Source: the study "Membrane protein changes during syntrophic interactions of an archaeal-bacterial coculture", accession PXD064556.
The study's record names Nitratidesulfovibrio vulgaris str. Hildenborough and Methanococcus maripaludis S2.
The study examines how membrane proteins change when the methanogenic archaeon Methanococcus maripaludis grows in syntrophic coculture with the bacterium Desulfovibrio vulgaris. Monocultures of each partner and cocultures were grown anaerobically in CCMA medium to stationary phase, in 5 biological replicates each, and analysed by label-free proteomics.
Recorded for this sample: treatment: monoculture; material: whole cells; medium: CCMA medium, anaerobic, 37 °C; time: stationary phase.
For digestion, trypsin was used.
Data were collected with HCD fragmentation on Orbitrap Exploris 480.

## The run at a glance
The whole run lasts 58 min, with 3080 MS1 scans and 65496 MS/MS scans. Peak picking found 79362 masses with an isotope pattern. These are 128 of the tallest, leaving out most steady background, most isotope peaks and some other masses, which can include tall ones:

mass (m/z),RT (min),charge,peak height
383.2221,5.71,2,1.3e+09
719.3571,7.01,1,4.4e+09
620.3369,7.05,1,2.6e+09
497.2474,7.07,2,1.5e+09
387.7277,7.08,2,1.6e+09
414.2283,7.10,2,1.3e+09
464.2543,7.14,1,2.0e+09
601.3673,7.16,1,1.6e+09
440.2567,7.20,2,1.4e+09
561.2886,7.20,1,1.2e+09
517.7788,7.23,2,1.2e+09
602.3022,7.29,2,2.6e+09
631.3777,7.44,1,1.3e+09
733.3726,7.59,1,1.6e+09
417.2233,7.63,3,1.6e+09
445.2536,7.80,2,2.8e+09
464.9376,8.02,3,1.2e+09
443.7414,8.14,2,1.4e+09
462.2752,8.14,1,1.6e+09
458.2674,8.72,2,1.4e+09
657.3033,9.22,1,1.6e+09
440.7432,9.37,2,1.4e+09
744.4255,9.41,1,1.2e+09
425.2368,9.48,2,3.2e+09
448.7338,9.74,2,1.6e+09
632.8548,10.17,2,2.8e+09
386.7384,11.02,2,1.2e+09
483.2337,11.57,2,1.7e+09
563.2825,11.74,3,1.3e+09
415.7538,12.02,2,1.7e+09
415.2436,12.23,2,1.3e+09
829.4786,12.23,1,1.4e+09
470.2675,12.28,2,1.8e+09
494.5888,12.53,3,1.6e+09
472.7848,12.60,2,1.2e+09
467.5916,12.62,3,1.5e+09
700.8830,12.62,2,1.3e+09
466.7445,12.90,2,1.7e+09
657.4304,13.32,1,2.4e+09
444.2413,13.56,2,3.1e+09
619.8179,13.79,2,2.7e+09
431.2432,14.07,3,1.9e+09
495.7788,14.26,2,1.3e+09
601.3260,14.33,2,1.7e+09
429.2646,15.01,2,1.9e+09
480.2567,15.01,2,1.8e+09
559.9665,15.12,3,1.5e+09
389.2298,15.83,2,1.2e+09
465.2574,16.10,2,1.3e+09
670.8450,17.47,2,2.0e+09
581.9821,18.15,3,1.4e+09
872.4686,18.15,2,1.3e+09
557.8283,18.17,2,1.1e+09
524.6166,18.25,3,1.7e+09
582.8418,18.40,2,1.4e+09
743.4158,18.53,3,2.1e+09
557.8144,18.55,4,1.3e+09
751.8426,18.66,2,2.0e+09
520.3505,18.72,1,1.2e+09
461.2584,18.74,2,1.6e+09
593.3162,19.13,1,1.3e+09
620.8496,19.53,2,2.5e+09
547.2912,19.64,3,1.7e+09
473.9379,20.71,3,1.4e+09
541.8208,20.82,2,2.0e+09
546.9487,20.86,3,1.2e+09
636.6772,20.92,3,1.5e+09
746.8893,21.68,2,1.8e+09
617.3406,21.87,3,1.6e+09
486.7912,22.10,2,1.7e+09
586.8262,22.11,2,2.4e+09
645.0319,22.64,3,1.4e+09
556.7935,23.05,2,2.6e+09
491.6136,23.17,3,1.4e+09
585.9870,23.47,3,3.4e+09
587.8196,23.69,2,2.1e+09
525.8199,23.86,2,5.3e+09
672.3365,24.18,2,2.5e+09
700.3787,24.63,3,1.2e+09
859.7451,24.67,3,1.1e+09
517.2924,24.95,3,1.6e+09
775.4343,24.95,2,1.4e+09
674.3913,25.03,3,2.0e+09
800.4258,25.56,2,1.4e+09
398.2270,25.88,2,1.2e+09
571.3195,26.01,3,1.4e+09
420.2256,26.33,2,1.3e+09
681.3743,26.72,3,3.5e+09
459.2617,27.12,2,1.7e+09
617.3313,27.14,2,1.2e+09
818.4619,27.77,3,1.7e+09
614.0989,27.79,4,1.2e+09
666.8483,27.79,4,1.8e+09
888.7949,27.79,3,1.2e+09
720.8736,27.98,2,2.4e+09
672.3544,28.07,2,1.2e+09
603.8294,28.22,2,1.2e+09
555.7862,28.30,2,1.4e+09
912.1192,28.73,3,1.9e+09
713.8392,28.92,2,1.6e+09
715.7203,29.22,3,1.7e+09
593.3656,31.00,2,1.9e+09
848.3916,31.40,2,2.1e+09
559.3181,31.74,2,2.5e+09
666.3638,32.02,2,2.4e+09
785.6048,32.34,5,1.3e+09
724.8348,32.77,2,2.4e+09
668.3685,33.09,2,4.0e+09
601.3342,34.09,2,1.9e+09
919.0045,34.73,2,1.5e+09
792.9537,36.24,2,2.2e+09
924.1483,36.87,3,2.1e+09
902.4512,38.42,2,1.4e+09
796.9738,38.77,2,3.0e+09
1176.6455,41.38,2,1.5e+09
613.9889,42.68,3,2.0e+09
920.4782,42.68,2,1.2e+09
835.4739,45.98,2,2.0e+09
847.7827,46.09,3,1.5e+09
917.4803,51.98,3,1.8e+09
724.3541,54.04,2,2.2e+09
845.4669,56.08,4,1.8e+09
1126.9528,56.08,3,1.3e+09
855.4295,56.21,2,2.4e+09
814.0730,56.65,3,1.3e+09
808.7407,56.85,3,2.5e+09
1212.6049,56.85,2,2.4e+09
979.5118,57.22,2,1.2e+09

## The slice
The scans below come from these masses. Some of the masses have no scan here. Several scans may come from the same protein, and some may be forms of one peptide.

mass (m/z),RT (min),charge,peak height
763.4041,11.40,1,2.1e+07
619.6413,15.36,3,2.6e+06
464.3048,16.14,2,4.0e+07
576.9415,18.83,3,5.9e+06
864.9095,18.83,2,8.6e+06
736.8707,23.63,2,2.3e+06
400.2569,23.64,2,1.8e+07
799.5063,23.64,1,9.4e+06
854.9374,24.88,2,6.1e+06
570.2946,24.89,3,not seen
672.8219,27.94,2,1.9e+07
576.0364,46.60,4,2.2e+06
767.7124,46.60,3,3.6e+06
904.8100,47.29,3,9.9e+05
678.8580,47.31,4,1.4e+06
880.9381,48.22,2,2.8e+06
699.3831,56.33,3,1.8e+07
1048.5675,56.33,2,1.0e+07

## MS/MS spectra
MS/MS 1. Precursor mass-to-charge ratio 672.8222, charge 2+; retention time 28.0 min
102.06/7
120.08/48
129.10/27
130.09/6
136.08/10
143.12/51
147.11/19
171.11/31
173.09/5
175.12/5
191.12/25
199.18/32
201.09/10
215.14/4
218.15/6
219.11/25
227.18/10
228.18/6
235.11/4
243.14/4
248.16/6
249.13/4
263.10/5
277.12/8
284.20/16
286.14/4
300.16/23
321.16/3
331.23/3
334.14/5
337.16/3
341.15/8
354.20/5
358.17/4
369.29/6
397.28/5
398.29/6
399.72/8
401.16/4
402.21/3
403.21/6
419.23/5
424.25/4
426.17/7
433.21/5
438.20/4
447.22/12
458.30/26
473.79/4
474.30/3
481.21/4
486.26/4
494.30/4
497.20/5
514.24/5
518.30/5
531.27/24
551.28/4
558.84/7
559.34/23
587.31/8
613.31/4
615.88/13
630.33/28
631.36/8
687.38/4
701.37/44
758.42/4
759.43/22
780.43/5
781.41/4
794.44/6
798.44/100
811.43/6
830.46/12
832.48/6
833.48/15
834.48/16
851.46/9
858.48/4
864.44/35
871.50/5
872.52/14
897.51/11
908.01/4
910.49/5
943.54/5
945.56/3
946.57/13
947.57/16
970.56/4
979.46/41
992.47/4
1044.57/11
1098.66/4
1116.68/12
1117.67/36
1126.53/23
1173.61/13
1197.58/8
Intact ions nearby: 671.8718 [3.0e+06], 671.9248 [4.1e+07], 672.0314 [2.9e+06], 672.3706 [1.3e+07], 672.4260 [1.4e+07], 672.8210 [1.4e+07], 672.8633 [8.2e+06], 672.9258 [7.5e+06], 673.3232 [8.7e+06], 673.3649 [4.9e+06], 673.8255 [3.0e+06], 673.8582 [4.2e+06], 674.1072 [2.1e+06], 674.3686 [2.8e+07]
Matched peaks: 175.12 y1 +R | 403.21 y3 +NN | 531.27 y4 +Q | 701.37 y6 +AV | 864.44 y7 +Y | 979.46 y8 +D | 1126.53 y9 +F | 219.11 b2 +FA | 481.21 b4 +FD | 514.24 y4-17 | 613.31 y5-17 | 191.12 a2 | 334.14 AFD internal | 426.17 FDY internal | 120.08 F immonium | 136.08 Y immonium
Proposed sequence: FAFDYAVQNNR
P(correct): 99%
Protein: 2-oxosuberate synthase, last step (aksF, Q6LYV7)
Likely interfering peptide: GIDDLAQHYLAK (2+, m/z 672.35): 147.11 y1 | 171.11 b2 | 218.15 y2 | 286.14 b3 | 331.23 y3 | 494.30 y4 | 631.36 y5 | 830.46 y7 | 943.54 y8

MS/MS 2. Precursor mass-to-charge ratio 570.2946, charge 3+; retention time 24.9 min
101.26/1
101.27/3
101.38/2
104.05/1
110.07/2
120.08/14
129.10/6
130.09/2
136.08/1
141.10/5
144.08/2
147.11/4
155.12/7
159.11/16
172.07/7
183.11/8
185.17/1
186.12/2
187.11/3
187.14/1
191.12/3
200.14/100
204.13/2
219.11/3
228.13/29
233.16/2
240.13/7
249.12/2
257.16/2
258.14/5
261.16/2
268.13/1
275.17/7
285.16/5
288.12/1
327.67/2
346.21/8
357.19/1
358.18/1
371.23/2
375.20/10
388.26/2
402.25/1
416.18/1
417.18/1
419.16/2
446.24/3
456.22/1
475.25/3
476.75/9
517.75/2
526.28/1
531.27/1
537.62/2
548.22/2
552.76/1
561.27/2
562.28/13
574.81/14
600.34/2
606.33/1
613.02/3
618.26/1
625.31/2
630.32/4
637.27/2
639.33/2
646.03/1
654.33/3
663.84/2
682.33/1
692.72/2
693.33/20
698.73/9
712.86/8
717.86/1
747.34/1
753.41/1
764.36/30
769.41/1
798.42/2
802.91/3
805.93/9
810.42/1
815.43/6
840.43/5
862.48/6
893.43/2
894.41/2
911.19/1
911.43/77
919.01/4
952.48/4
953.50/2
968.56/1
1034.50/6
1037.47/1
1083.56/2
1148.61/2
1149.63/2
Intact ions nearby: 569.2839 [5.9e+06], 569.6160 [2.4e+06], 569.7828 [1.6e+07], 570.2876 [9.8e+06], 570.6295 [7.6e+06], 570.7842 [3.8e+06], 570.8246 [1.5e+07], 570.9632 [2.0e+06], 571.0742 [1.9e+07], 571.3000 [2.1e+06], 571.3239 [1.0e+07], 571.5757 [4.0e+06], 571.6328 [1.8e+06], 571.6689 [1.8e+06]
Matched peaks: 147.11 y1 +K | 204.13 y2 +G | 275.17 y3 +A | 388.26 y4 +I | 600.34 y6 +PD | 815.43 y9 +GSA | 952.48 y10 +H | 476.75 y10^2 | 526.28 y11^2 +V | 1148.61 y12 +P | 574.81 y12^2 | 639.33 y13^2 +E | 712.86 y14^2 +F | 769.41 y15^2 +L | 172.07 b2 +NG | 285.16 b3 +L | 561.27 b5 +FE | 717.86 b14^2 | 129.10 y1-18 | 130.09 y1-17 | 186.12 y2-18 | 187.11 y2-17 | 258.14 y3-17 | 371.23 y4-17 | 630.32 y13-18^2 | 268.13 b3-17 | 144.08 a2 | 257.16 a3 | 110.07 H immonium | 120.08 F immonium
Proposed sequence: NGLFEPVHGSAPDIAGK
P(correct): 99%
Protein: 2-oxosuberate synthase, last step (aksF, Q6LYV7)
Likely interfering peptide: NIFAMSEAQK (2+, m/z 569.78): 228.13 b2 | 346.21 y3 | 375.20 b3 | 446.24 b4 | 475.25 y4 | 562.28 y5 | 693.33 y6 | 764.36 y7 | 911.43 y8

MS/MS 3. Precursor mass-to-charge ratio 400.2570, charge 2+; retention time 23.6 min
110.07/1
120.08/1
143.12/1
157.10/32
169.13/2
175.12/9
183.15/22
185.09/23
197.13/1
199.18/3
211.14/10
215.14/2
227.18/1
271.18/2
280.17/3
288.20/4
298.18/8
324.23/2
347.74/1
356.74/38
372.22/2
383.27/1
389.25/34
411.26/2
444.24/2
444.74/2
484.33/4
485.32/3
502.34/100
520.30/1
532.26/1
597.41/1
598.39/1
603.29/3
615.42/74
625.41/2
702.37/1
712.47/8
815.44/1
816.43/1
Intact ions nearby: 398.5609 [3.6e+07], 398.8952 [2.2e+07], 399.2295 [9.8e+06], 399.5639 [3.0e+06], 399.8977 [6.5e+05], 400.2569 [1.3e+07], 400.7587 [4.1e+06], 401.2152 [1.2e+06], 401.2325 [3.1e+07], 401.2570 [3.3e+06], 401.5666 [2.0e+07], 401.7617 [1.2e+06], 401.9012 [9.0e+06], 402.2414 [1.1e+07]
Matched peaks: 175.12 y1 +R | 288.20 y2 +L | 389.25 y3 +T | 502.34 y4 +L | 615.42 y5 +I | 712.47 y6 +P | 356.74 y6^2 | 185.09 b2 +SP | 298.18 b3 +I | 411.26 b4 +L | 271.18 y2-17 | 372.22 y3-17 | 484.33 y4-18 | 597.41 y5-18 | 598.39 y5-17 | 347.74 y6-18^2 | 280.17 b3-18 | 157.10 a2 | 383.27 a4 | 183.15 PI-28 internal | 197.13 LT-18 internal | 199.18 IL-28 internal | 211.14 PI internal | 215.14 LT internal | 227.18 IL internal | 324.23 PIL internal
Proposed sequence: SPILTLR
P(correct): 99%
Protein: 2-oxosuberate synthase, last step (aksF, Q6LYV7)

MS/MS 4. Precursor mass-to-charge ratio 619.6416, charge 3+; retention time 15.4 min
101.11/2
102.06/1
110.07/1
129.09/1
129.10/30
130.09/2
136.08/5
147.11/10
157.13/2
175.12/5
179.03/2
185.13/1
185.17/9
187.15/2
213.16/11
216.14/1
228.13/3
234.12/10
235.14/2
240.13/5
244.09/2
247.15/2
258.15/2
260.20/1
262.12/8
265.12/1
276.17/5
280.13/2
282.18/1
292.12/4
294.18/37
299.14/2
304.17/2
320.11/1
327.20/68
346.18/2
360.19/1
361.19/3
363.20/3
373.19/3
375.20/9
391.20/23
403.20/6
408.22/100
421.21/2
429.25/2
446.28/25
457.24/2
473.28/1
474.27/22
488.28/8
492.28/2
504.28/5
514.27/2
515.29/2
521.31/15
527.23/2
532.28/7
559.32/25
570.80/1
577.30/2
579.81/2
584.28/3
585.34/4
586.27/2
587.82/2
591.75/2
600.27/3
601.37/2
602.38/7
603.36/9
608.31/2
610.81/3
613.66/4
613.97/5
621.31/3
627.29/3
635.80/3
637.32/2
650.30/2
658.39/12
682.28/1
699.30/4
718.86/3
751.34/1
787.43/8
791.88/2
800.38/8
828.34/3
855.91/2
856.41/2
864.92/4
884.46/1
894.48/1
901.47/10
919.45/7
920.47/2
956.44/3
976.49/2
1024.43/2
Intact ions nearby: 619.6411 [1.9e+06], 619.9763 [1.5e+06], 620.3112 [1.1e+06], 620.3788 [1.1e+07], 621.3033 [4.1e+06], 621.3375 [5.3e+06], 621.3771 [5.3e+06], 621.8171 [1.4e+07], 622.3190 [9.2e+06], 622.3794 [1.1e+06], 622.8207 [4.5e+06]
Matched peaks: 175.12 y1 +R | 304.17 y2 +E | 375.20 y3 +A | 488.28 y4 +I | 559.32 y5 +A | 658.39 y6 +V | 787.43 y7 +E | 901.47 y8 +N | 515.29 y9^2 +K | 579.81 y10^2 +E | 637.32 y11^2 +D | 718.86 y12^2 +Y | 800.38 y13^2 +Y | 864.92 y14^2 +E | 258.15 b2 +KE | 421.21 b3 +Y | 584.28 b4 +Y | 699.30 b5 +D | 828.34 b6 +E | 956.44 b7 +K | 600.27 b9^2 +NE | 884.46 y8-17 | 570.80 y10-18^2 | 791.88 y13-17^2 | 855.91 y14-18^2 | 240.13 b2-18 | 403.20 b3-18 | 682.28 b5-17 | 527.23 b8-17^2 | 591.75 b9-17^2 | 101.11 a1 | 613.97 p-17^3 | 102.06 E immonium | 136.08 Y immonium | 856.41 y14-18^2+i
Proposed sequence: KEYYDEKNEVAIAER
P(correct): 99%
Protein: 2-oxosuberate synthase, last step (aksF, Q6LYV7)

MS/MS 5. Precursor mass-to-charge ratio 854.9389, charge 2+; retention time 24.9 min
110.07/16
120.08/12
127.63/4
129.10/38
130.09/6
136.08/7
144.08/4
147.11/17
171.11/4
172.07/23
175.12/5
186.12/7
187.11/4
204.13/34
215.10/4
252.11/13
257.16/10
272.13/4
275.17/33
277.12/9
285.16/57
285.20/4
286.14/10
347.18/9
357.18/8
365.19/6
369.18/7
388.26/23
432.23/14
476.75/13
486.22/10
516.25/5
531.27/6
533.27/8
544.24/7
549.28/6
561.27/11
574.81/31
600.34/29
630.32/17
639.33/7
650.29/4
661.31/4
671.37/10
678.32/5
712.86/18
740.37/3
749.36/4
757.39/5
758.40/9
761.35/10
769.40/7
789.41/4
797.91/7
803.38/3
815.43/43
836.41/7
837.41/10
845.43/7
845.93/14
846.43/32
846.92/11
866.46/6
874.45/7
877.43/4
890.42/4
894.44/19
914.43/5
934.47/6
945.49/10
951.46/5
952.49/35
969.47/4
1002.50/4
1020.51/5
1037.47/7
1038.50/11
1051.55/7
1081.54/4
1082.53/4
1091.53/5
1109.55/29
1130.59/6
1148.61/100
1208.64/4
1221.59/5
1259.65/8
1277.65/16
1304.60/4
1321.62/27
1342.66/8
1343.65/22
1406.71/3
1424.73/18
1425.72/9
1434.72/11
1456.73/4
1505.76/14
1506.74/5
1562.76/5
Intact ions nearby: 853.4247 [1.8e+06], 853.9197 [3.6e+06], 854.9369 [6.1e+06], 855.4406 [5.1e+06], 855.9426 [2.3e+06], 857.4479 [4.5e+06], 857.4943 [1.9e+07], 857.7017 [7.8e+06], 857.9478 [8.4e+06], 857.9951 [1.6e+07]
Same neutral mass as scan 2, at another charge and at about the same time. Shared peaks include scan 2's y9, y10, y10^2, y12, y12^2, y13^2, y14^2 and y15^2.
Matched peaks: 147.11 y1 +K | 204.13 y2 +G | 275.17 y3 +A | 388.26 y4 +I | 600.34 y6 +PD | 671.37 y7 +A | 758.40 y8 +S | 815.43 y9 +G | 952.49 y10 +H | 476.75 y10^2 | 1051.55 y11 +V | 1148.61 y12 +P | 574.81 y12^2 | 1277.65 y13 +E | 639.33 y13^2 | 1424.73 y14 +F | 712.86 y14^2 | 769.40 y15^2 +L | 797.91 y16^2 +G | 172.07 b2 +NG | 285.16 b3 +L | 432.23 b4 +F | 561.27 b5 +E | 757.39 b7 +PV | 894.44 b8 +H | 951.46 b9 +G | 1038.50 b10 +S | 1109.55 b11 +A | 1321.62 b13 +PD | 661.31 b13^2 | 1434.72 b14 +I | 1562.76 b16 +AG | 129.10 y1-18 | 130.09 y1-17 | 186.12 y2-18 | 187.11 y2-17 | 934.47 y10-18 | 1130.59 y12-18 | 1259.65 y13-18 | 630.32 y13-18^2 | 1406.71 y14-18 | 789.41 y16-17^2 | 544.24 b5-17 | 1091.53 b11-18 | 1304.60 b13-17 | 144.08 a2 | 257.16 a3 | 533.27 a5 | 866.46 a8 | 1081.54 a11 | 845.93 p-18^2 | 846.43 p-17^2 | 171.11 GL internal | 277.12 FE internal | 357.18 DIAG internal | 549.28 PVHGSA internal | 110.07 H immonium | 120.08 F immonium
Proposed sequence: NGLFEPVHGSAPDIAGK
P(correct): 99%
Protein: 2-oxosuberate synthase, last step (aksF, Q6LYV7)

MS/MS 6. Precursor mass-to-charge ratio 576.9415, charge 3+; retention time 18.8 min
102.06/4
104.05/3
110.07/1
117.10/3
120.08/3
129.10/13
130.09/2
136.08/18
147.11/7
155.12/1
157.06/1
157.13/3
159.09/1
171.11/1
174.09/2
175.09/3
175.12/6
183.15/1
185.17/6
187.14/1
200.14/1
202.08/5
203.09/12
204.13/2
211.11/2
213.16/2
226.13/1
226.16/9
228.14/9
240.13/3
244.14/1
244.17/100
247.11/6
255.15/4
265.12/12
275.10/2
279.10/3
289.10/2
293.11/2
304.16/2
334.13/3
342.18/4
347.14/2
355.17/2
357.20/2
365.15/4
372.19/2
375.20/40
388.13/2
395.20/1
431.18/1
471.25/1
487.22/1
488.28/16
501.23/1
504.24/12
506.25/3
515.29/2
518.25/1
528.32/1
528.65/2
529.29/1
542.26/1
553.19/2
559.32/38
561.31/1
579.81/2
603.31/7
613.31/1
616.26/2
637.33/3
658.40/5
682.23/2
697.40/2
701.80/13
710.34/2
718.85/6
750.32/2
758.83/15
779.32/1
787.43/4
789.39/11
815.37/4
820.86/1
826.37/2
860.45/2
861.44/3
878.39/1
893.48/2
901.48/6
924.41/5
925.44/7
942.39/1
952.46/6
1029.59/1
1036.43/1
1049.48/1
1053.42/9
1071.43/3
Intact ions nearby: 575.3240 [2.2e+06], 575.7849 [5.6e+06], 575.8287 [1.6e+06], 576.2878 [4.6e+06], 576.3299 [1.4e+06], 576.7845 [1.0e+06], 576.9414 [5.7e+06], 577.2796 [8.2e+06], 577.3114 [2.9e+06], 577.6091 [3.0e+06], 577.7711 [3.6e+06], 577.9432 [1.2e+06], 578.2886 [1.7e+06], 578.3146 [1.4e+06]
Relative to scan 4, this peptide measures about 128.10 Da lighter. Recurring here: that scan's y5, y6, y7, y8, y9^2, y10^2, y11^2 and y12^2. Moved by the same mass: that scan's b3 to 293.11 (b2 here).
Matched peaks: 175.12 y1 +R | 304.16 y2 +E | 375.20 y3 +A | 488.28 y4 +I | 559.32 y5 +A | 658.40 y6 +V | 787.43 y7 +E | 901.48 y8 +N | 1029.59 y9 +K | 515.29 y9^2 | 579.81 y10^2 +E | 637.33 y11^2 +D | 718.85 y12^2 +Y | 293.11 b2 +EY | 942.39 b7 | 1071.43 b8 +E | 471.25 y4-17 | 710.34 y12-17^2 | 275.10 b2-18 | 553.19 b4-18 | 682.23 b5-18 | 1053.42 b8-18 | 102.06 a1 | 265.12 a2 | 372.19 EKN internal | 487.22 DEKN internal | 136.08 Y immonium
Proposed sequence: EYYDEKNEVAIAER
P(correct): 99%
Protein: 2-oxosuberate synthase, last step (aksF, Q6LYV7)

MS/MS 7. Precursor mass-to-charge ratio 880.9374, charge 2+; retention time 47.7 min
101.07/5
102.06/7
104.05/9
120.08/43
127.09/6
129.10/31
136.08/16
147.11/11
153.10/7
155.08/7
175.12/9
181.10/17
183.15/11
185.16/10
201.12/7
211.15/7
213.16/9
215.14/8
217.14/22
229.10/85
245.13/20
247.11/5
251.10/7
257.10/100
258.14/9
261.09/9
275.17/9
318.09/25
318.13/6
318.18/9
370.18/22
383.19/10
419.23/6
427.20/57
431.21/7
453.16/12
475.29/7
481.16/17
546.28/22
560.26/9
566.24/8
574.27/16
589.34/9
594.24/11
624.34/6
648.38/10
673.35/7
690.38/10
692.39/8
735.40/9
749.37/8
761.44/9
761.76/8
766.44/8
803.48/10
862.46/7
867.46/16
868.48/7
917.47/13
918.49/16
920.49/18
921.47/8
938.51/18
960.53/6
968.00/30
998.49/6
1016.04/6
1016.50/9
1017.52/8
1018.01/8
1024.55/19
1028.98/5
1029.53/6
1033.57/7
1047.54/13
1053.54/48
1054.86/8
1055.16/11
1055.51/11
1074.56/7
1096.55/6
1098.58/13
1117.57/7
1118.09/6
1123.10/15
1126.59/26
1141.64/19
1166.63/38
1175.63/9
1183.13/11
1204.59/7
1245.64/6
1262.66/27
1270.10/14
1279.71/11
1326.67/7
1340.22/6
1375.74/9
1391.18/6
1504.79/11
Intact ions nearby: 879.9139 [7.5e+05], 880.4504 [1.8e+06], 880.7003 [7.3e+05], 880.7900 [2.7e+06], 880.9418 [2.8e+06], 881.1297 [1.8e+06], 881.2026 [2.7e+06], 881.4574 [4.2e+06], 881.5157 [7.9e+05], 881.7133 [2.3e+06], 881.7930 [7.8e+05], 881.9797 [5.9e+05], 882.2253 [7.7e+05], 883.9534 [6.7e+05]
Matched peaks: 175.12 y1 +R | 766.44 y6 | 867.46 y7 +T | 938.51 y8 +A | 1053.54 y9 +D | 1166.63 y10 +I | 1279.71 y11 +L | 318.09 b3 +SDD | 481.16 b4 +Y | 594.24 b5 +L | 920.49 y8-18 | 921.47 y8-17 | 1262.66 y11-17 | 453.16 a4 | 104.05 M immonium | 136.08 Y immonium
Proposed sequence: SDDYLIDATAMYLIR at M+1
P(correct): 99%
Protein: 2-oxosuberate synthase, last step (aksF, Q6LYV7)

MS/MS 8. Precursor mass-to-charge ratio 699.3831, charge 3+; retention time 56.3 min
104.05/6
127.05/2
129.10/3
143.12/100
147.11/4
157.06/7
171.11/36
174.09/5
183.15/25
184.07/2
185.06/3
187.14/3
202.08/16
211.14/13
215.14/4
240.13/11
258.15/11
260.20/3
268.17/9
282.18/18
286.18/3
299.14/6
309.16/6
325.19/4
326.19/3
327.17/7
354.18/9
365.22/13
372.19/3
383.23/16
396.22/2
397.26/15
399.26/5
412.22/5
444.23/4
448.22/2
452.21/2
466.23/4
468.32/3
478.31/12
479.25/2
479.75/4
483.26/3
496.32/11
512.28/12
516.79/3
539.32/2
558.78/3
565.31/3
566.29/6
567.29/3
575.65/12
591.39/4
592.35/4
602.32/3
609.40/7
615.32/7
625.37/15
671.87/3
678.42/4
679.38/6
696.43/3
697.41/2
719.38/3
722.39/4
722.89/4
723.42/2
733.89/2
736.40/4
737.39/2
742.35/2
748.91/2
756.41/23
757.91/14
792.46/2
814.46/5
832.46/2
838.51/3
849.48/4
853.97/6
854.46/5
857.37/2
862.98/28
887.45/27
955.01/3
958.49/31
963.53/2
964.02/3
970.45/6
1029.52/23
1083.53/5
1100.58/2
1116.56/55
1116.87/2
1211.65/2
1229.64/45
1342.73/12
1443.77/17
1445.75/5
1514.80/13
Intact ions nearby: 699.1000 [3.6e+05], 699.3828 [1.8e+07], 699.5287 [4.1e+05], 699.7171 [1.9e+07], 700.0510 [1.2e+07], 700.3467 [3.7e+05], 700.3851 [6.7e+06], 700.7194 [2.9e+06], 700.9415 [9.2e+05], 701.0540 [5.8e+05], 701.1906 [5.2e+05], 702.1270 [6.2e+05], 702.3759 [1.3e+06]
Matched peaks: 147.11 y1 +K | 260.20 y2 +L | 397.26 y3 +H | 512.28 y4 +D | 625.37 y5 +L | 756.41 y6 +M | 887.45 y7 +M | 444.23 y7^2 | 958.49 y8 +A | 479.75 y8^2 | 1029.52 y9 +A | 1116.56 y10 +S | 558.78 y10^2 | 1229.64 y11 +L | 615.32 y11^2 | 1342.73 y12 +I | 671.87 y12^2 | 1443.77 y13 +T | 722.39 y13^2 | 1514.80 y14 +A | 757.91 y14^2 | 814.46 y15^2 +I | 862.98 y16^2 +P | 171.11 b2 +GI | 258.15 b3 +S | 372.19 b4 +N | 129.10 y1-18 | 748.91 y14-18^2 | 853.97 y16-18^2 | 854.46 y16-17^2 | 955.01 y18-17^2 | 240.13 b3-18 | 354.18 b4-18 | 452.21 b5-17 | 736.40 b8-18 | 737.39 b8-17 | 849.48 b9-18 | 143.12 a2 | 174.09 SN-28 internal | 183.15 PI-28 internal | 184.07 SN-18 internal | 187.14 TI-28 internal | 202.08 SN internal | 211.14 PI internal | 215.14 TI internal | 268.17 IAT-18 internal | 282.18 PIA internal | 286.18 IAT internal | 299.14 SNP internal | 325.19 NPI internal | 383.23 PIAT internal | 396.22 NPIA internal | 399.26 IATI internal | 412.22 ISNP internal | 496.32 PIATI internal | 609.40 PIATIL internal | 104.05 M immonium | 722.89 y13^2+i
Proposed sequence: GISNPIATILSAAMMLDHLK
P(correct): 99%
Protein: 2-oxosuberate synthase, last step (aksF, Q6LYV7)

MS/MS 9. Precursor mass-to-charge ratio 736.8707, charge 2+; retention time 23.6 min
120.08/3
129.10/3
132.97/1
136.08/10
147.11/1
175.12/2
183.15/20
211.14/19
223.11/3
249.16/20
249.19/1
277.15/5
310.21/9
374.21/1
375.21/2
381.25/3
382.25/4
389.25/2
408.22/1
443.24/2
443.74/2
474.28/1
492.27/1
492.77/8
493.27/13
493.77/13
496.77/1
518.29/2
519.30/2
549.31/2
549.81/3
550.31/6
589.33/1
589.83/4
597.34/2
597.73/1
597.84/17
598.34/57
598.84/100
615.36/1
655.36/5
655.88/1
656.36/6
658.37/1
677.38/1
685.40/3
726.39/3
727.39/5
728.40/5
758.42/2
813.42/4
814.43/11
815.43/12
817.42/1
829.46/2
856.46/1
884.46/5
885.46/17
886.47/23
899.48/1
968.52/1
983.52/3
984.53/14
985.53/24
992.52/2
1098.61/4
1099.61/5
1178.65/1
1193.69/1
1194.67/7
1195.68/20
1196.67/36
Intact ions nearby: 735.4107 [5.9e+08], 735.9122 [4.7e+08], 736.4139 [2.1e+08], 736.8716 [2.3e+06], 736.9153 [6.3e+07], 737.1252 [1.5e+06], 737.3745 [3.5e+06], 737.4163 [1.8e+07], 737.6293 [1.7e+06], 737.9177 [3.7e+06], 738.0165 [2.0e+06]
Matched peaks: 147.11 y1 +K | 758.42 y6 | 829.46 y7 +A | 992.52 y8 +Y | 496.77 y8^2 | 129.10 y1-18 | 120.08 F immonium | 136.08 Y immonium
Proposed sequence: FAFDYAVQNNRK
P(correct): 40%
Protein: 2-oxosuberate synthase, last step (aksF, Q6LYV7), if the peptide is right
Likely interfering peptide: YIPIVASAHETIR (2+, m/z 735.41): 175.12 y1 | 277.15 b2 | 374.21 b3 | 518.29 y4 | 813.42 y7 | 884.46 y8 | 983.52 y9

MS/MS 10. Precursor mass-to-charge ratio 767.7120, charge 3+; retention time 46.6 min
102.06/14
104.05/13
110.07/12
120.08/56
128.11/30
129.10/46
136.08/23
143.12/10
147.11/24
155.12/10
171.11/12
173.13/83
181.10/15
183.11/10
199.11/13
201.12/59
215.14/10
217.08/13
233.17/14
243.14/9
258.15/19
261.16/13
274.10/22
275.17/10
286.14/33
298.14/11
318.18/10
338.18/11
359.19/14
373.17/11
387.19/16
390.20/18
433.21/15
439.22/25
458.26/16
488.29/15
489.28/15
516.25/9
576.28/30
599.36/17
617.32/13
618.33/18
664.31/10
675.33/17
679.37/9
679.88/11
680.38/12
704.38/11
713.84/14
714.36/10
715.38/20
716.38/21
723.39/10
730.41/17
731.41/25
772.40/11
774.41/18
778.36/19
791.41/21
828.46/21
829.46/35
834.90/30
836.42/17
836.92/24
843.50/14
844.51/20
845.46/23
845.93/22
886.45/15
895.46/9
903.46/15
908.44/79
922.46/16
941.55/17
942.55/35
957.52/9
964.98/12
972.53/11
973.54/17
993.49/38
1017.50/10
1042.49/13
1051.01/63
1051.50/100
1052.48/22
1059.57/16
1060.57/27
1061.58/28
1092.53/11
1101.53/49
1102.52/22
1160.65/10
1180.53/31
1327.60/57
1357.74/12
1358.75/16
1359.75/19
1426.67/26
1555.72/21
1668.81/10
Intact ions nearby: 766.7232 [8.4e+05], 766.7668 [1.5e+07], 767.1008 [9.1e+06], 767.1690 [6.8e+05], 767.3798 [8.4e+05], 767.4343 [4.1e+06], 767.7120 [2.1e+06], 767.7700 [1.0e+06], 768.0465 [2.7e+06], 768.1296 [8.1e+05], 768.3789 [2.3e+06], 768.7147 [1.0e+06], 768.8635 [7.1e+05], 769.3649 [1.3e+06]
Matched peaks: 147.11 y1 +K | 439.22 y3 +YE | 576.28 y4 +H | 704.38 y5 +K | 791.41 y6 +S | 922.46 y7 +M | 1051.50 y8 +E | 1180.53 y9 +E | 1327.60 y10 +F | 664.31 y10^2 | 1426.67 y11 +V | 713.84 y11^2 | 1555.72 y12 +E | 778.36 y12^2 | 1668.81 y13 +L | 834.90 y13^2 | 908.44 y14^2 +F | 964.98 y15^2 +L | 993.49 y16^2 +G | 1051.01 y17^2 +D | 1101.53 y18^2 +T | 201.12 b2 +VT | 373.17 b4 +DG | 129.10 y1-18 | 258.15 y2-18 | 1042.49 y17-17^2 | 1092.53 y18-18^2 | 183.11 b2-18 | 298.14 b3-18 | 173.13 a2 | 143.12 GL-28 internal | 171.11 GL internal | 215.14 LE-28 internal | 217.08 TD internal | 233.17 LF-28 internal | 243.14 LE internal | 261.16 LF internal | 274.10 TDG internal | 286.14 DGL internal | 318.18 GLF internal | 387.19 TDGL internal | 390.20 FLE internal | 102.06 E immonium | 104.05 M immonium | 110.07 H immonium | 120.08 F immonium | 136.08 Y immonium
Proposed sequence: VTDGLFLEVFEEMSKHYEK
P(correct): 99%
Protein: 2-oxosuberate synthase, last step (aksF, Q6LYV7)
Likely interfering peptide: NKTNISGILPTVSEILENVQK (3+, m/z 766.43): 275.17 y2 | 488.29 y4 | 715.38 b7 | 730.41 y6 | 828.46 b8 | 843.50 y7 | 941.55 b9

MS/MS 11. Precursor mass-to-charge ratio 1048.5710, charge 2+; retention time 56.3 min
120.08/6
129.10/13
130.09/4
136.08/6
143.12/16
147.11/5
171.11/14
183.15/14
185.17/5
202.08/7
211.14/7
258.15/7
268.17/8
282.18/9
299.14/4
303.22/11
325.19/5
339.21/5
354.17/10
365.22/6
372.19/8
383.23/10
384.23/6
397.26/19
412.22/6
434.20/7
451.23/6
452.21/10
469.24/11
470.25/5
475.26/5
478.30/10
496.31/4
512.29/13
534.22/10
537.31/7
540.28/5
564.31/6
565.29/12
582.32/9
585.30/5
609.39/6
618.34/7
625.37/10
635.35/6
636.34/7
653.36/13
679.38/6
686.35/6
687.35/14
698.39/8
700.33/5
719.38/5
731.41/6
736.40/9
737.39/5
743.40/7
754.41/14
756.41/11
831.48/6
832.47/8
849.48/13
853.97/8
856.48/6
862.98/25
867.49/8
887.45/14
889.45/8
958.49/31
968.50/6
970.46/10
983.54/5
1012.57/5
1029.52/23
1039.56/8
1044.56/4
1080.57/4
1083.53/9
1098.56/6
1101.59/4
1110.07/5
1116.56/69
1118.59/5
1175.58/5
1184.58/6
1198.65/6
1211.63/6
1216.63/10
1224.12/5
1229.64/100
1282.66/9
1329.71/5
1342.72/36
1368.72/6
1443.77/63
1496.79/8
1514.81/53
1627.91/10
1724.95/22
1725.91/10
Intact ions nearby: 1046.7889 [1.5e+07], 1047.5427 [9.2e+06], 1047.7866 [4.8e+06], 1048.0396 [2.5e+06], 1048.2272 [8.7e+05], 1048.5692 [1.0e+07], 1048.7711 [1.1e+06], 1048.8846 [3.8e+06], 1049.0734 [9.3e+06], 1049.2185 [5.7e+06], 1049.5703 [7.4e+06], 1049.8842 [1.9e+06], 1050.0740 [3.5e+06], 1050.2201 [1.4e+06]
The same neutral mass as scan 8, in a different charge state and at about the same time. Shared peaks include scan 8's y8, y9, y10, y11, y12, y13, y14 and y16^2.
Matched peaks: 147.11 y1 +K | 397.26 y3 +HL | 512.29 y4 +D | 625.37 y5 +L | 756.41 y6 +M | 887.45 y7 +M | 958.49 y8 +A | 1029.52 y9 +A | 1116.56 y10 +S | 1229.64 y11 +L | 1342.72 y12 +I | 1443.77 y13 +T | 1514.81 y14 +A | 1627.91 y15 +I | 1724.95 y16 +P | 862.98 y16^2 | 171.11 b2 +GI | 258.15 b3 +S | 372.19 b4 +N | 469.24 b5 +P | 582.32 b6 +I | 653.36 b7 +A | 754.41 b8 +T | 867.49 b9 +I | 129.10 y1-18 | 130.09 y1-17 | 1211.63 y11-18 | 1496.79 y14-18 | 853.97 y16-18^2 | 451.23 b5-18 | 452.21 b5-17 | 564.31 b6-18 | 565.29 b6-17 | 635.35 b7-18 | 636.34 b7-17 | 736.40 b8-18 | 737.39 b8-17 | 849.48 b9-18 | 143.12 a2 | 1039.56 p-18^2 | 183.15 PI-28 internal | 202.08 SN internal | 211.14 PI internal | 282.18 PIA internal | 299.14 SNP internal | 325.19 NPI internal | 383.23 PIAT internal | 412.22 ISNP internal | 609.39 PIATIL internal
Proposed sequence: GISNPIATILSAAMMLDHLK
P(correct): 99%
Protein: 2-oxosuberate synthase, last step (aksF, Q6LYV7)

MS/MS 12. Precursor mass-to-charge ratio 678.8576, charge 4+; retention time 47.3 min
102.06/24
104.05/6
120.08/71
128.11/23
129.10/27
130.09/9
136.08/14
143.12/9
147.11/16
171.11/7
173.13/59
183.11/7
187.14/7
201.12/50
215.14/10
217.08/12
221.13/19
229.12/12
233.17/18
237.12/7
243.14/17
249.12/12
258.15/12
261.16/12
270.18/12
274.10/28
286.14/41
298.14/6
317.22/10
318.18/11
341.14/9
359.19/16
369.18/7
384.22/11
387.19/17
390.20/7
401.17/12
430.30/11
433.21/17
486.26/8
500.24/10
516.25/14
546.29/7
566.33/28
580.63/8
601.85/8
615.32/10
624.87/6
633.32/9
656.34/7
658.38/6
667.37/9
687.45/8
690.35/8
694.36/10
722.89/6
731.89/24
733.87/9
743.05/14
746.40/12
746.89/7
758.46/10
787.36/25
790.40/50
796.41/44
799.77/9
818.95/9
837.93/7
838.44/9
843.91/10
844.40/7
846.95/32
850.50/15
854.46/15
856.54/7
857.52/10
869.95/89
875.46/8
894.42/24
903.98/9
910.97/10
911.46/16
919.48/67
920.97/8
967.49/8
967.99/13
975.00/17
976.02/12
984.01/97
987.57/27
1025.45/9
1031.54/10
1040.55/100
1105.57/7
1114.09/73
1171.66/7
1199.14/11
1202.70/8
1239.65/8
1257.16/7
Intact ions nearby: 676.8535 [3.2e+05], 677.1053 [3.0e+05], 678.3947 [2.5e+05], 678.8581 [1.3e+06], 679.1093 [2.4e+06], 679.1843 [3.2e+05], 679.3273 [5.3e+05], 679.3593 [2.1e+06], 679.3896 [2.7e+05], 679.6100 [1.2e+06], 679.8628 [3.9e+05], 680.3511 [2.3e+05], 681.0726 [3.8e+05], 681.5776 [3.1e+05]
Against scan 10, the neutral mass is about 411.29 Da heavier. Shared peaks include that scan's b2 and y1. Moved by the same mass, divided by the ion's charge: that scan's y3 to 850.50 (y7 here), y4 to 987.57 (y8 here), y6 to 1202.70 (y10 here), y10^2 to 869.95 (y14^2 here), y11^2 to 919.48 (y15^2 here).
Matched peaks: 147.11 y1 +K | 317.22 y3 +GI | 430.30 y4 +L | 687.45 y6 +EK | 850.50 y7 +Y | 987.57 y8 +H | 1202.70 y10 +SK | 601.85 y10^2 | 667.37 y11^2 +M | 731.89 y12^2 +E | 796.41 y13^2 +E | 869.95 y14^2 +F | 919.48 y15^2 +V | 984.01 y16^2 +E | 656.34 y16^3 | 1040.55 y17^2 +L | 1114.09 y18^2 +F | 743.05 y18^3 | 1199.14 y20^2 +GL | 799.77 y20^3 | 201.12 b2 +VT | 486.26 b5 +DGL | 633.32 b6 +F | 746.40 b7 +L | 875.46 b8 +E | 129.10 y1-18 | 130.09 y1-17 | 722.89 y12-18^2 | 910.97 y15-17^2 | 975.00 y16-18^2 | 1031.54 y17-18^2 | 1105.57 y18-17^2 | 183.11 b2-18 | 298.14 b3-18 | 615.32 b6-18 | 173.13 a2 | 143.12 GL-28 internal | 171.11 GL internal | 215.14 LE-28 internal | 217.08 TD internal | 229.12 EV internal | 233.17 LF-28 internal | 243.14 LE internal | 258.15 EK internal | 261.16 LF internal | 274.10 TDG internal | 286.14 DGL internal | 318.18 GLF internal | 387.19 TDGL internal | 390.20 FLE internal | 433.21 DGLF internal | 102.06 E immonium | 104.05 M immonium | 120.08 F immonium | 136.08 Y immonium
Proposed sequence: VTDGLFLEVFEEMSKHYEKLGIK
P(correct): 99%
Protein: 2-oxosuberate synthase, last step (aksF, Q6LYV7)

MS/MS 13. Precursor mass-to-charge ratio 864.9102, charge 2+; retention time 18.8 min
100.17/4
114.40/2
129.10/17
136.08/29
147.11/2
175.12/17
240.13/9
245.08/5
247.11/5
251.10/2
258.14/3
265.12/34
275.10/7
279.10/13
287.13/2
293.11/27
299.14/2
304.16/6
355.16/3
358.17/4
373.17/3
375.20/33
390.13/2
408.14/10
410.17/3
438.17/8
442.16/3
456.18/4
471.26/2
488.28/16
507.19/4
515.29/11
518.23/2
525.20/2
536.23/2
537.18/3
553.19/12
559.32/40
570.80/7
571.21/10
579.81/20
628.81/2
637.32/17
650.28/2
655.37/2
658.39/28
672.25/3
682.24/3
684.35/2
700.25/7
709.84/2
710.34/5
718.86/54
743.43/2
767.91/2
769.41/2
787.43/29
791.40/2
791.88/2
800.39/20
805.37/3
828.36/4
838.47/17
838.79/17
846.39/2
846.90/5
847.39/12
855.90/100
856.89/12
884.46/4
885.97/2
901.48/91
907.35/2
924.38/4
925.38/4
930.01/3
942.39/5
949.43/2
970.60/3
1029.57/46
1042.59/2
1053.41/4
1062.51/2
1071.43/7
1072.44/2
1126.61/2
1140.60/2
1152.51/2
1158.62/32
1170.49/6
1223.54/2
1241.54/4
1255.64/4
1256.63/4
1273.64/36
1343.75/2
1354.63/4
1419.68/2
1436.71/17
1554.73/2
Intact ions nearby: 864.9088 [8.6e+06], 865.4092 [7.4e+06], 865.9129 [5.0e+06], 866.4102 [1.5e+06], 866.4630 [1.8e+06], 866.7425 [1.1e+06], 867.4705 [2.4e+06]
Same neutral mass as scan 6, at another charge and at about the same time. The peaks in common include that scan's y6, y7, y8, y9, y9^2, y10^2, y11^2 and y12^2.
Matched peaks: 175.12 y1 +R | 304.16 y2 +E | 375.20 y3 +A | 488.28 y4 +I | 559.32 y5 +A | 658.39 y6 +V | 787.43 y7 +E | 901.48 y8 +N | 1029.57 y9 +K | 515.29 y9^2 | 1158.62 y10 +E | 579.81 y10^2 | 1273.64 y11 +D | 637.32 y11^2 | 1436.71 y12 +Y | 718.86 y12^2 | 800.39 y13^2 +Y | 293.11 b2 +EY | 456.18 b3 +Y | 571.21 b4 +D | 700.25 b5 +E | 942.39 b7 +KN | 1071.43 b8 +E | 1170.49 b9 +V | 1241.54 b10 +A | 1354.63 b11 +I | 287.13 y2-17 | 358.17 y3-17 | 471.26 y4-17 | 769.41 y7-18 | 1140.60 y10-18 | 570.80 y10-18^2 | 1255.64 y11-18 | 628.81 y11-17^2 | 1419.68 y12-17 | 709.84 y12-18^2 | 710.34 y12-17^2 | 791.88 y13-17^2 | 275.10 b2-18 | 438.17 b3-18 | 553.19 b4-18 | 682.24 b5-18 | 924.38 b7-18 | 1053.41 b8-18 | 265.12 a2 | 672.25 a5 | 855.90 p-18^2 | 240.13 EK-18 internal | 245.08 DE internal | 251.10 YD-28 internal | 258.14 EK internal | 279.10 YD internal | 355.16 DEK-18 internal | 373.17 DEK internal | 390.13 YDE-18 internal | 408.14 YDE internal | 442.16 YYD internal | 536.23 YDEK internal | 136.08 Y immonium | 925.38 b7-18+i
Proposed sequence: EYYDEKNEVAIAER
P(correct): 99%
Protein: 2-oxosuberate synthase, last step (aksF, Q6LYV7)

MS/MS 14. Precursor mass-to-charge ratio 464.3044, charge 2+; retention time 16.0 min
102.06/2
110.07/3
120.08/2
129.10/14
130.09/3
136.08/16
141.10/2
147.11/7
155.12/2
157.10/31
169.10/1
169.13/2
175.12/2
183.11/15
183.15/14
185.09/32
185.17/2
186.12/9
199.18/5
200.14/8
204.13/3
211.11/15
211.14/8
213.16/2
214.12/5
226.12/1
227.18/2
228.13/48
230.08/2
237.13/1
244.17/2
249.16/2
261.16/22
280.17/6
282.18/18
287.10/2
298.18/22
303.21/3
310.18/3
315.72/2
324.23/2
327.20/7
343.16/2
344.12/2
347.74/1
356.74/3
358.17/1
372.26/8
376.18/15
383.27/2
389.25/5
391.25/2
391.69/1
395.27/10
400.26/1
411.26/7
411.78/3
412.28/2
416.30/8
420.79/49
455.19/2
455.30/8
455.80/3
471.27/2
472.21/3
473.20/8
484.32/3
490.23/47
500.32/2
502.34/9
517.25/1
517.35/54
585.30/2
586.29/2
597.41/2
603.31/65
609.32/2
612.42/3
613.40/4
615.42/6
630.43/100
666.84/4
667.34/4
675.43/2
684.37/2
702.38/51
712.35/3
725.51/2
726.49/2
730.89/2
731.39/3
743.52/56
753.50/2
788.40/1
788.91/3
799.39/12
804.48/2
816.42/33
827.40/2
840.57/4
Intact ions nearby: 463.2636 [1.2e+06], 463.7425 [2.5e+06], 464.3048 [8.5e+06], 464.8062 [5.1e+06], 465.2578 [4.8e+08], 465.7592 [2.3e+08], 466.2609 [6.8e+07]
Against scan 3, the neutral mass is about 128.09 Da heavier. Recurring here: scan 3's b2, b3 and b4. Shifted by that mass: that scan's y1 to 303.21 (y2 here), y2 to 416.30 (y3 here), y3 to 517.35 (y4 here), y4 to 630.43 (y5 here), y5 to 743.52 (y6 here).
Matched peaks: 147.11 y1 +K | 303.21 y2 +R | 416.30 y3 +L | 517.35 y4 +T | 630.43 y5 +L | 315.72 y5^2 | 743.52 y6 +I | 372.26 y6^2 | 840.57 y7 +P | 420.79 y7^2 | 185.09 b2 +SP | 298.18 b3 +I | 411.26 b4 +L | 391.25 b7^2 +TLR | 129.10 y1-18 | 130.09 y1-17 | 500.32 y4-17 | 612.42 y5-18 | 613.40 y5-17 | 725.51 y6-18 | 726.49 y6-17 | 411.78 y7-18^2 | 412.28 y7-17^2 | 280.17 b3-18 | 157.10 a2 | 383.27 a4 | 455.30 p-18^2 | 455.80 p-17^2 | 183.15 PI-28 internal | 199.18 IL-28 internal | 211.14 PI internal | 227.18 IL internal | 324.23 PIL internal | 484.32 LTLR internal
Proposed sequence: SPILTLRK
P(correct): 99%
Protein: 2-oxosuberate synthase, last step (aksF, Q6LYV7)
Likely interfering peptide: LNVLNDGGK (2+, m/z 465.26): 204.13 y2 | 228.13 b2 | 261.16 y3 | 327.20 b3 | 376.18 y4 | 490.23 y5 | 603.31 y6 | 702.38 y7 | 816.42 y8

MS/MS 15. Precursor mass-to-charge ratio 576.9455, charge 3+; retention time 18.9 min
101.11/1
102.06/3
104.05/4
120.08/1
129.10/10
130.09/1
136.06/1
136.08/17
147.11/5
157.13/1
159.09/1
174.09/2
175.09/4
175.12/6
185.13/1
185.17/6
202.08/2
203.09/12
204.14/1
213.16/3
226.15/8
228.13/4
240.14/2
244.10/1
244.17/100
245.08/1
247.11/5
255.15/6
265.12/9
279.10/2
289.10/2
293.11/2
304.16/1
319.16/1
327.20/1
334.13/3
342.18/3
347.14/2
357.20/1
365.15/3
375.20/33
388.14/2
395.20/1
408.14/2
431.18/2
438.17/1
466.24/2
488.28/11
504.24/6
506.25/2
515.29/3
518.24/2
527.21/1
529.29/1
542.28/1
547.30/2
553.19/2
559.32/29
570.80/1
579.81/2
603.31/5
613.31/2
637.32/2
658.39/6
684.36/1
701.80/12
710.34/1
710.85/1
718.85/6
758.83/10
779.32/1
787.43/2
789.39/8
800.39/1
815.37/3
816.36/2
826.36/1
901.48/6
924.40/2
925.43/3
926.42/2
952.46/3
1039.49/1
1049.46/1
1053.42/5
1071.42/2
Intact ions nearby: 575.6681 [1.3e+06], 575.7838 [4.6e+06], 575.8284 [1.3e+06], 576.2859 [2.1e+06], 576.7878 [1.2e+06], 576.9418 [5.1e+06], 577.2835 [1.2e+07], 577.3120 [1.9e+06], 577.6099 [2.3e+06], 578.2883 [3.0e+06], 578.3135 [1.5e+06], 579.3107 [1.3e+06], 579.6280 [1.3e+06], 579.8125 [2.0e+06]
The same neutral mass as scan 13, at another charge and at about the same time. Shared peaks include scan 13's y6, y7, y8, y9^2, y10^2, y11^2, y12^2 and y13^2.
Matched peaks: 175.12 y1 +R | 304.16 y2 +E | 375.20 y3 +A | 488.28 y4 +I | 559.32 y5 +A | 658.39 y6 +V | 787.43 y7 +E | 901.48 y8 +N | 515.29 y9^2 +K | 579.81 y10^2 +E | 637.32 y11^2 +D | 718.85 y12^2 +Y | 800.39 y13^2 +Y | 293.11 b2 +EY | 1071.42 b8 | 570.80 y10-18^2 | 710.34 y12-17^2 | 438.17 b3-18 | 553.19 b4-18 | 1053.42 b8-18 | 527.21 b8-18^2 | 102.06 a1 | 265.12 a2 | 408.14 YDE internal | 101.11 K immonium | 136.08 Y immonium | 710.85 y12-17^2+i
Proposed sequence: EYYDEKNEVAIAER
P(correct): 99%
Protein: 2-oxosuberate synthase, last step (aksF, Q6LYV7)

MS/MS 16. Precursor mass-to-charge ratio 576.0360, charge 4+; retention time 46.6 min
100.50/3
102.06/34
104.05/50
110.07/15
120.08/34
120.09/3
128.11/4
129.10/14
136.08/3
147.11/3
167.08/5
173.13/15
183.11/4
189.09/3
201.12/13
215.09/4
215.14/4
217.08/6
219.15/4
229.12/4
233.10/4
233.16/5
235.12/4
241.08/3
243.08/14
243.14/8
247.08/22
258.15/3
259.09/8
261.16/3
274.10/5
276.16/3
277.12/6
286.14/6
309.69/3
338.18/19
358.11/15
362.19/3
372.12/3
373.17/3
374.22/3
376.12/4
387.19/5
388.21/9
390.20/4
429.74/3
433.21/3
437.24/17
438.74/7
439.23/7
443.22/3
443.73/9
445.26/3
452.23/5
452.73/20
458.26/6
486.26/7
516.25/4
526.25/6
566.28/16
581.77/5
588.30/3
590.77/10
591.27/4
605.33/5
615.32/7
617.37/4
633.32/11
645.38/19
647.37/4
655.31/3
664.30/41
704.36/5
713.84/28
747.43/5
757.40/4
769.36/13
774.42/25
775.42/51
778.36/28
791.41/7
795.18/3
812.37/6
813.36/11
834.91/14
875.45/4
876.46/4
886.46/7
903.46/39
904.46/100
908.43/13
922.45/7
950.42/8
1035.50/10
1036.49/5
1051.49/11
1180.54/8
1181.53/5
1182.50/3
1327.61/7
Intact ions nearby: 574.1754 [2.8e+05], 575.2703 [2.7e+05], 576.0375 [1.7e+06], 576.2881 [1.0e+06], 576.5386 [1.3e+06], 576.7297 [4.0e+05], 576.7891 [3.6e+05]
The same neutral mass as scan 10, at another charge and at about the same time. Shared peaks include scan 10's y8, y9, y10, y10^2, y11^2, y12^2, y13^2 and y14^2.
Matched peaks: 147.11 y1 +K | 276.16 y2 +E | 439.23 y3 +Y | 704.36 y5 +KH | 791.41 y6 +S | 922.45 y7 +M | 1051.49 y8 +E | 526.25 y8^2 | 1180.54 y9 +E | 590.77 y9^2 | 1327.61 y10 +F | 664.30 y10^2 | 713.84 y11^2 +V | 778.36 y12^2 +E | 834.91 y13^2 +L | 908.43 y14^2 +F | 201.12 b2 +VT | 373.17 b4 +DG | 486.26 b5 +L | 633.32 b6 +F | 875.45 b8 +LE | 129.10 y1-18 | 258.15 y2-18 | 581.77 y9-18^2 | 655.31 y10-18^2 | 769.36 y12-18^2 | 183.11 b2-18 | 615.32 b6-18 | 173.13 a2 | 458.26 a5 | 605.33 a6 | 274.10 TDG internal | 286.14 DGL internal | 387.19 TDGL internal | 390.20 FLE internal | 433.21 DGLF internal | 102.06 E immonium | 104.05 M immonium | 110.07 H immonium | 120.08 F immonium | 136.08 Y immonium
Proposed sequence: VTDGLFLEVFEEMSKHYEK
P(correct): 99%
Protein: 2-oxosuberate synthase, last step (aksF, Q6LYV7)

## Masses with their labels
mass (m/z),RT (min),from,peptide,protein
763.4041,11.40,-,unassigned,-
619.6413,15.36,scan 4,KEYYDEKNEVAIAER,aksF
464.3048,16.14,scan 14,SPILTLRK,aksF
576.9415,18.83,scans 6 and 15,EYYDEKNEVAIAER,aksF
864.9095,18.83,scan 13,EYYDEKNEVAIAER,aksF
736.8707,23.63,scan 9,FAFDYAVQNNRK (only a guess),"aksF, if the peptide is right"
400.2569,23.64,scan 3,SPILTLR,aksF
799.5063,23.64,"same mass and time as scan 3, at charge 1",SPILTLR,aksF
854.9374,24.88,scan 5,NGLFEPVHGSAPDIAGK,aksF
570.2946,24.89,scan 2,NGLFEPVHGSAPDIAGK,aksF
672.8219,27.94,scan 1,FAFDYAVQNNR,aksF
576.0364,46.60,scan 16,VTDGLFLEVFEEMSKHYEK,aksF
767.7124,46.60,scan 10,VTDGLFLEVFEEMSKHYEK,aksF
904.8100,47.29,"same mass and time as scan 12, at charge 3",VTDGLFLEVFEEMSKHYEKLGIK,aksF
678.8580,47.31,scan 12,VTDGLFLEVFEEMSKHYEKLGIK,aksF
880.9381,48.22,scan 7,SDDYLIDATAMYLIR at M+1,aksF
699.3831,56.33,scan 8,GISNPIATILSAAMMLDHLK,aksF
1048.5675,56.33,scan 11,GISNPIATILSAAMMLDHLK,aksF

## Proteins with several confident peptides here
- Scans 1, 2, 3, 4, 5, 6, 7, 8, 10, 11, 12, 13, 14, 15 and 16: 10 peptides of 2-oxosuberate synthase, last step (aksF, Q6LYV7). These scans cover residues 86-93, 126-140, 153-163, 177-214 and 255-291 of its 339 residues. Scan 9 may belong here too.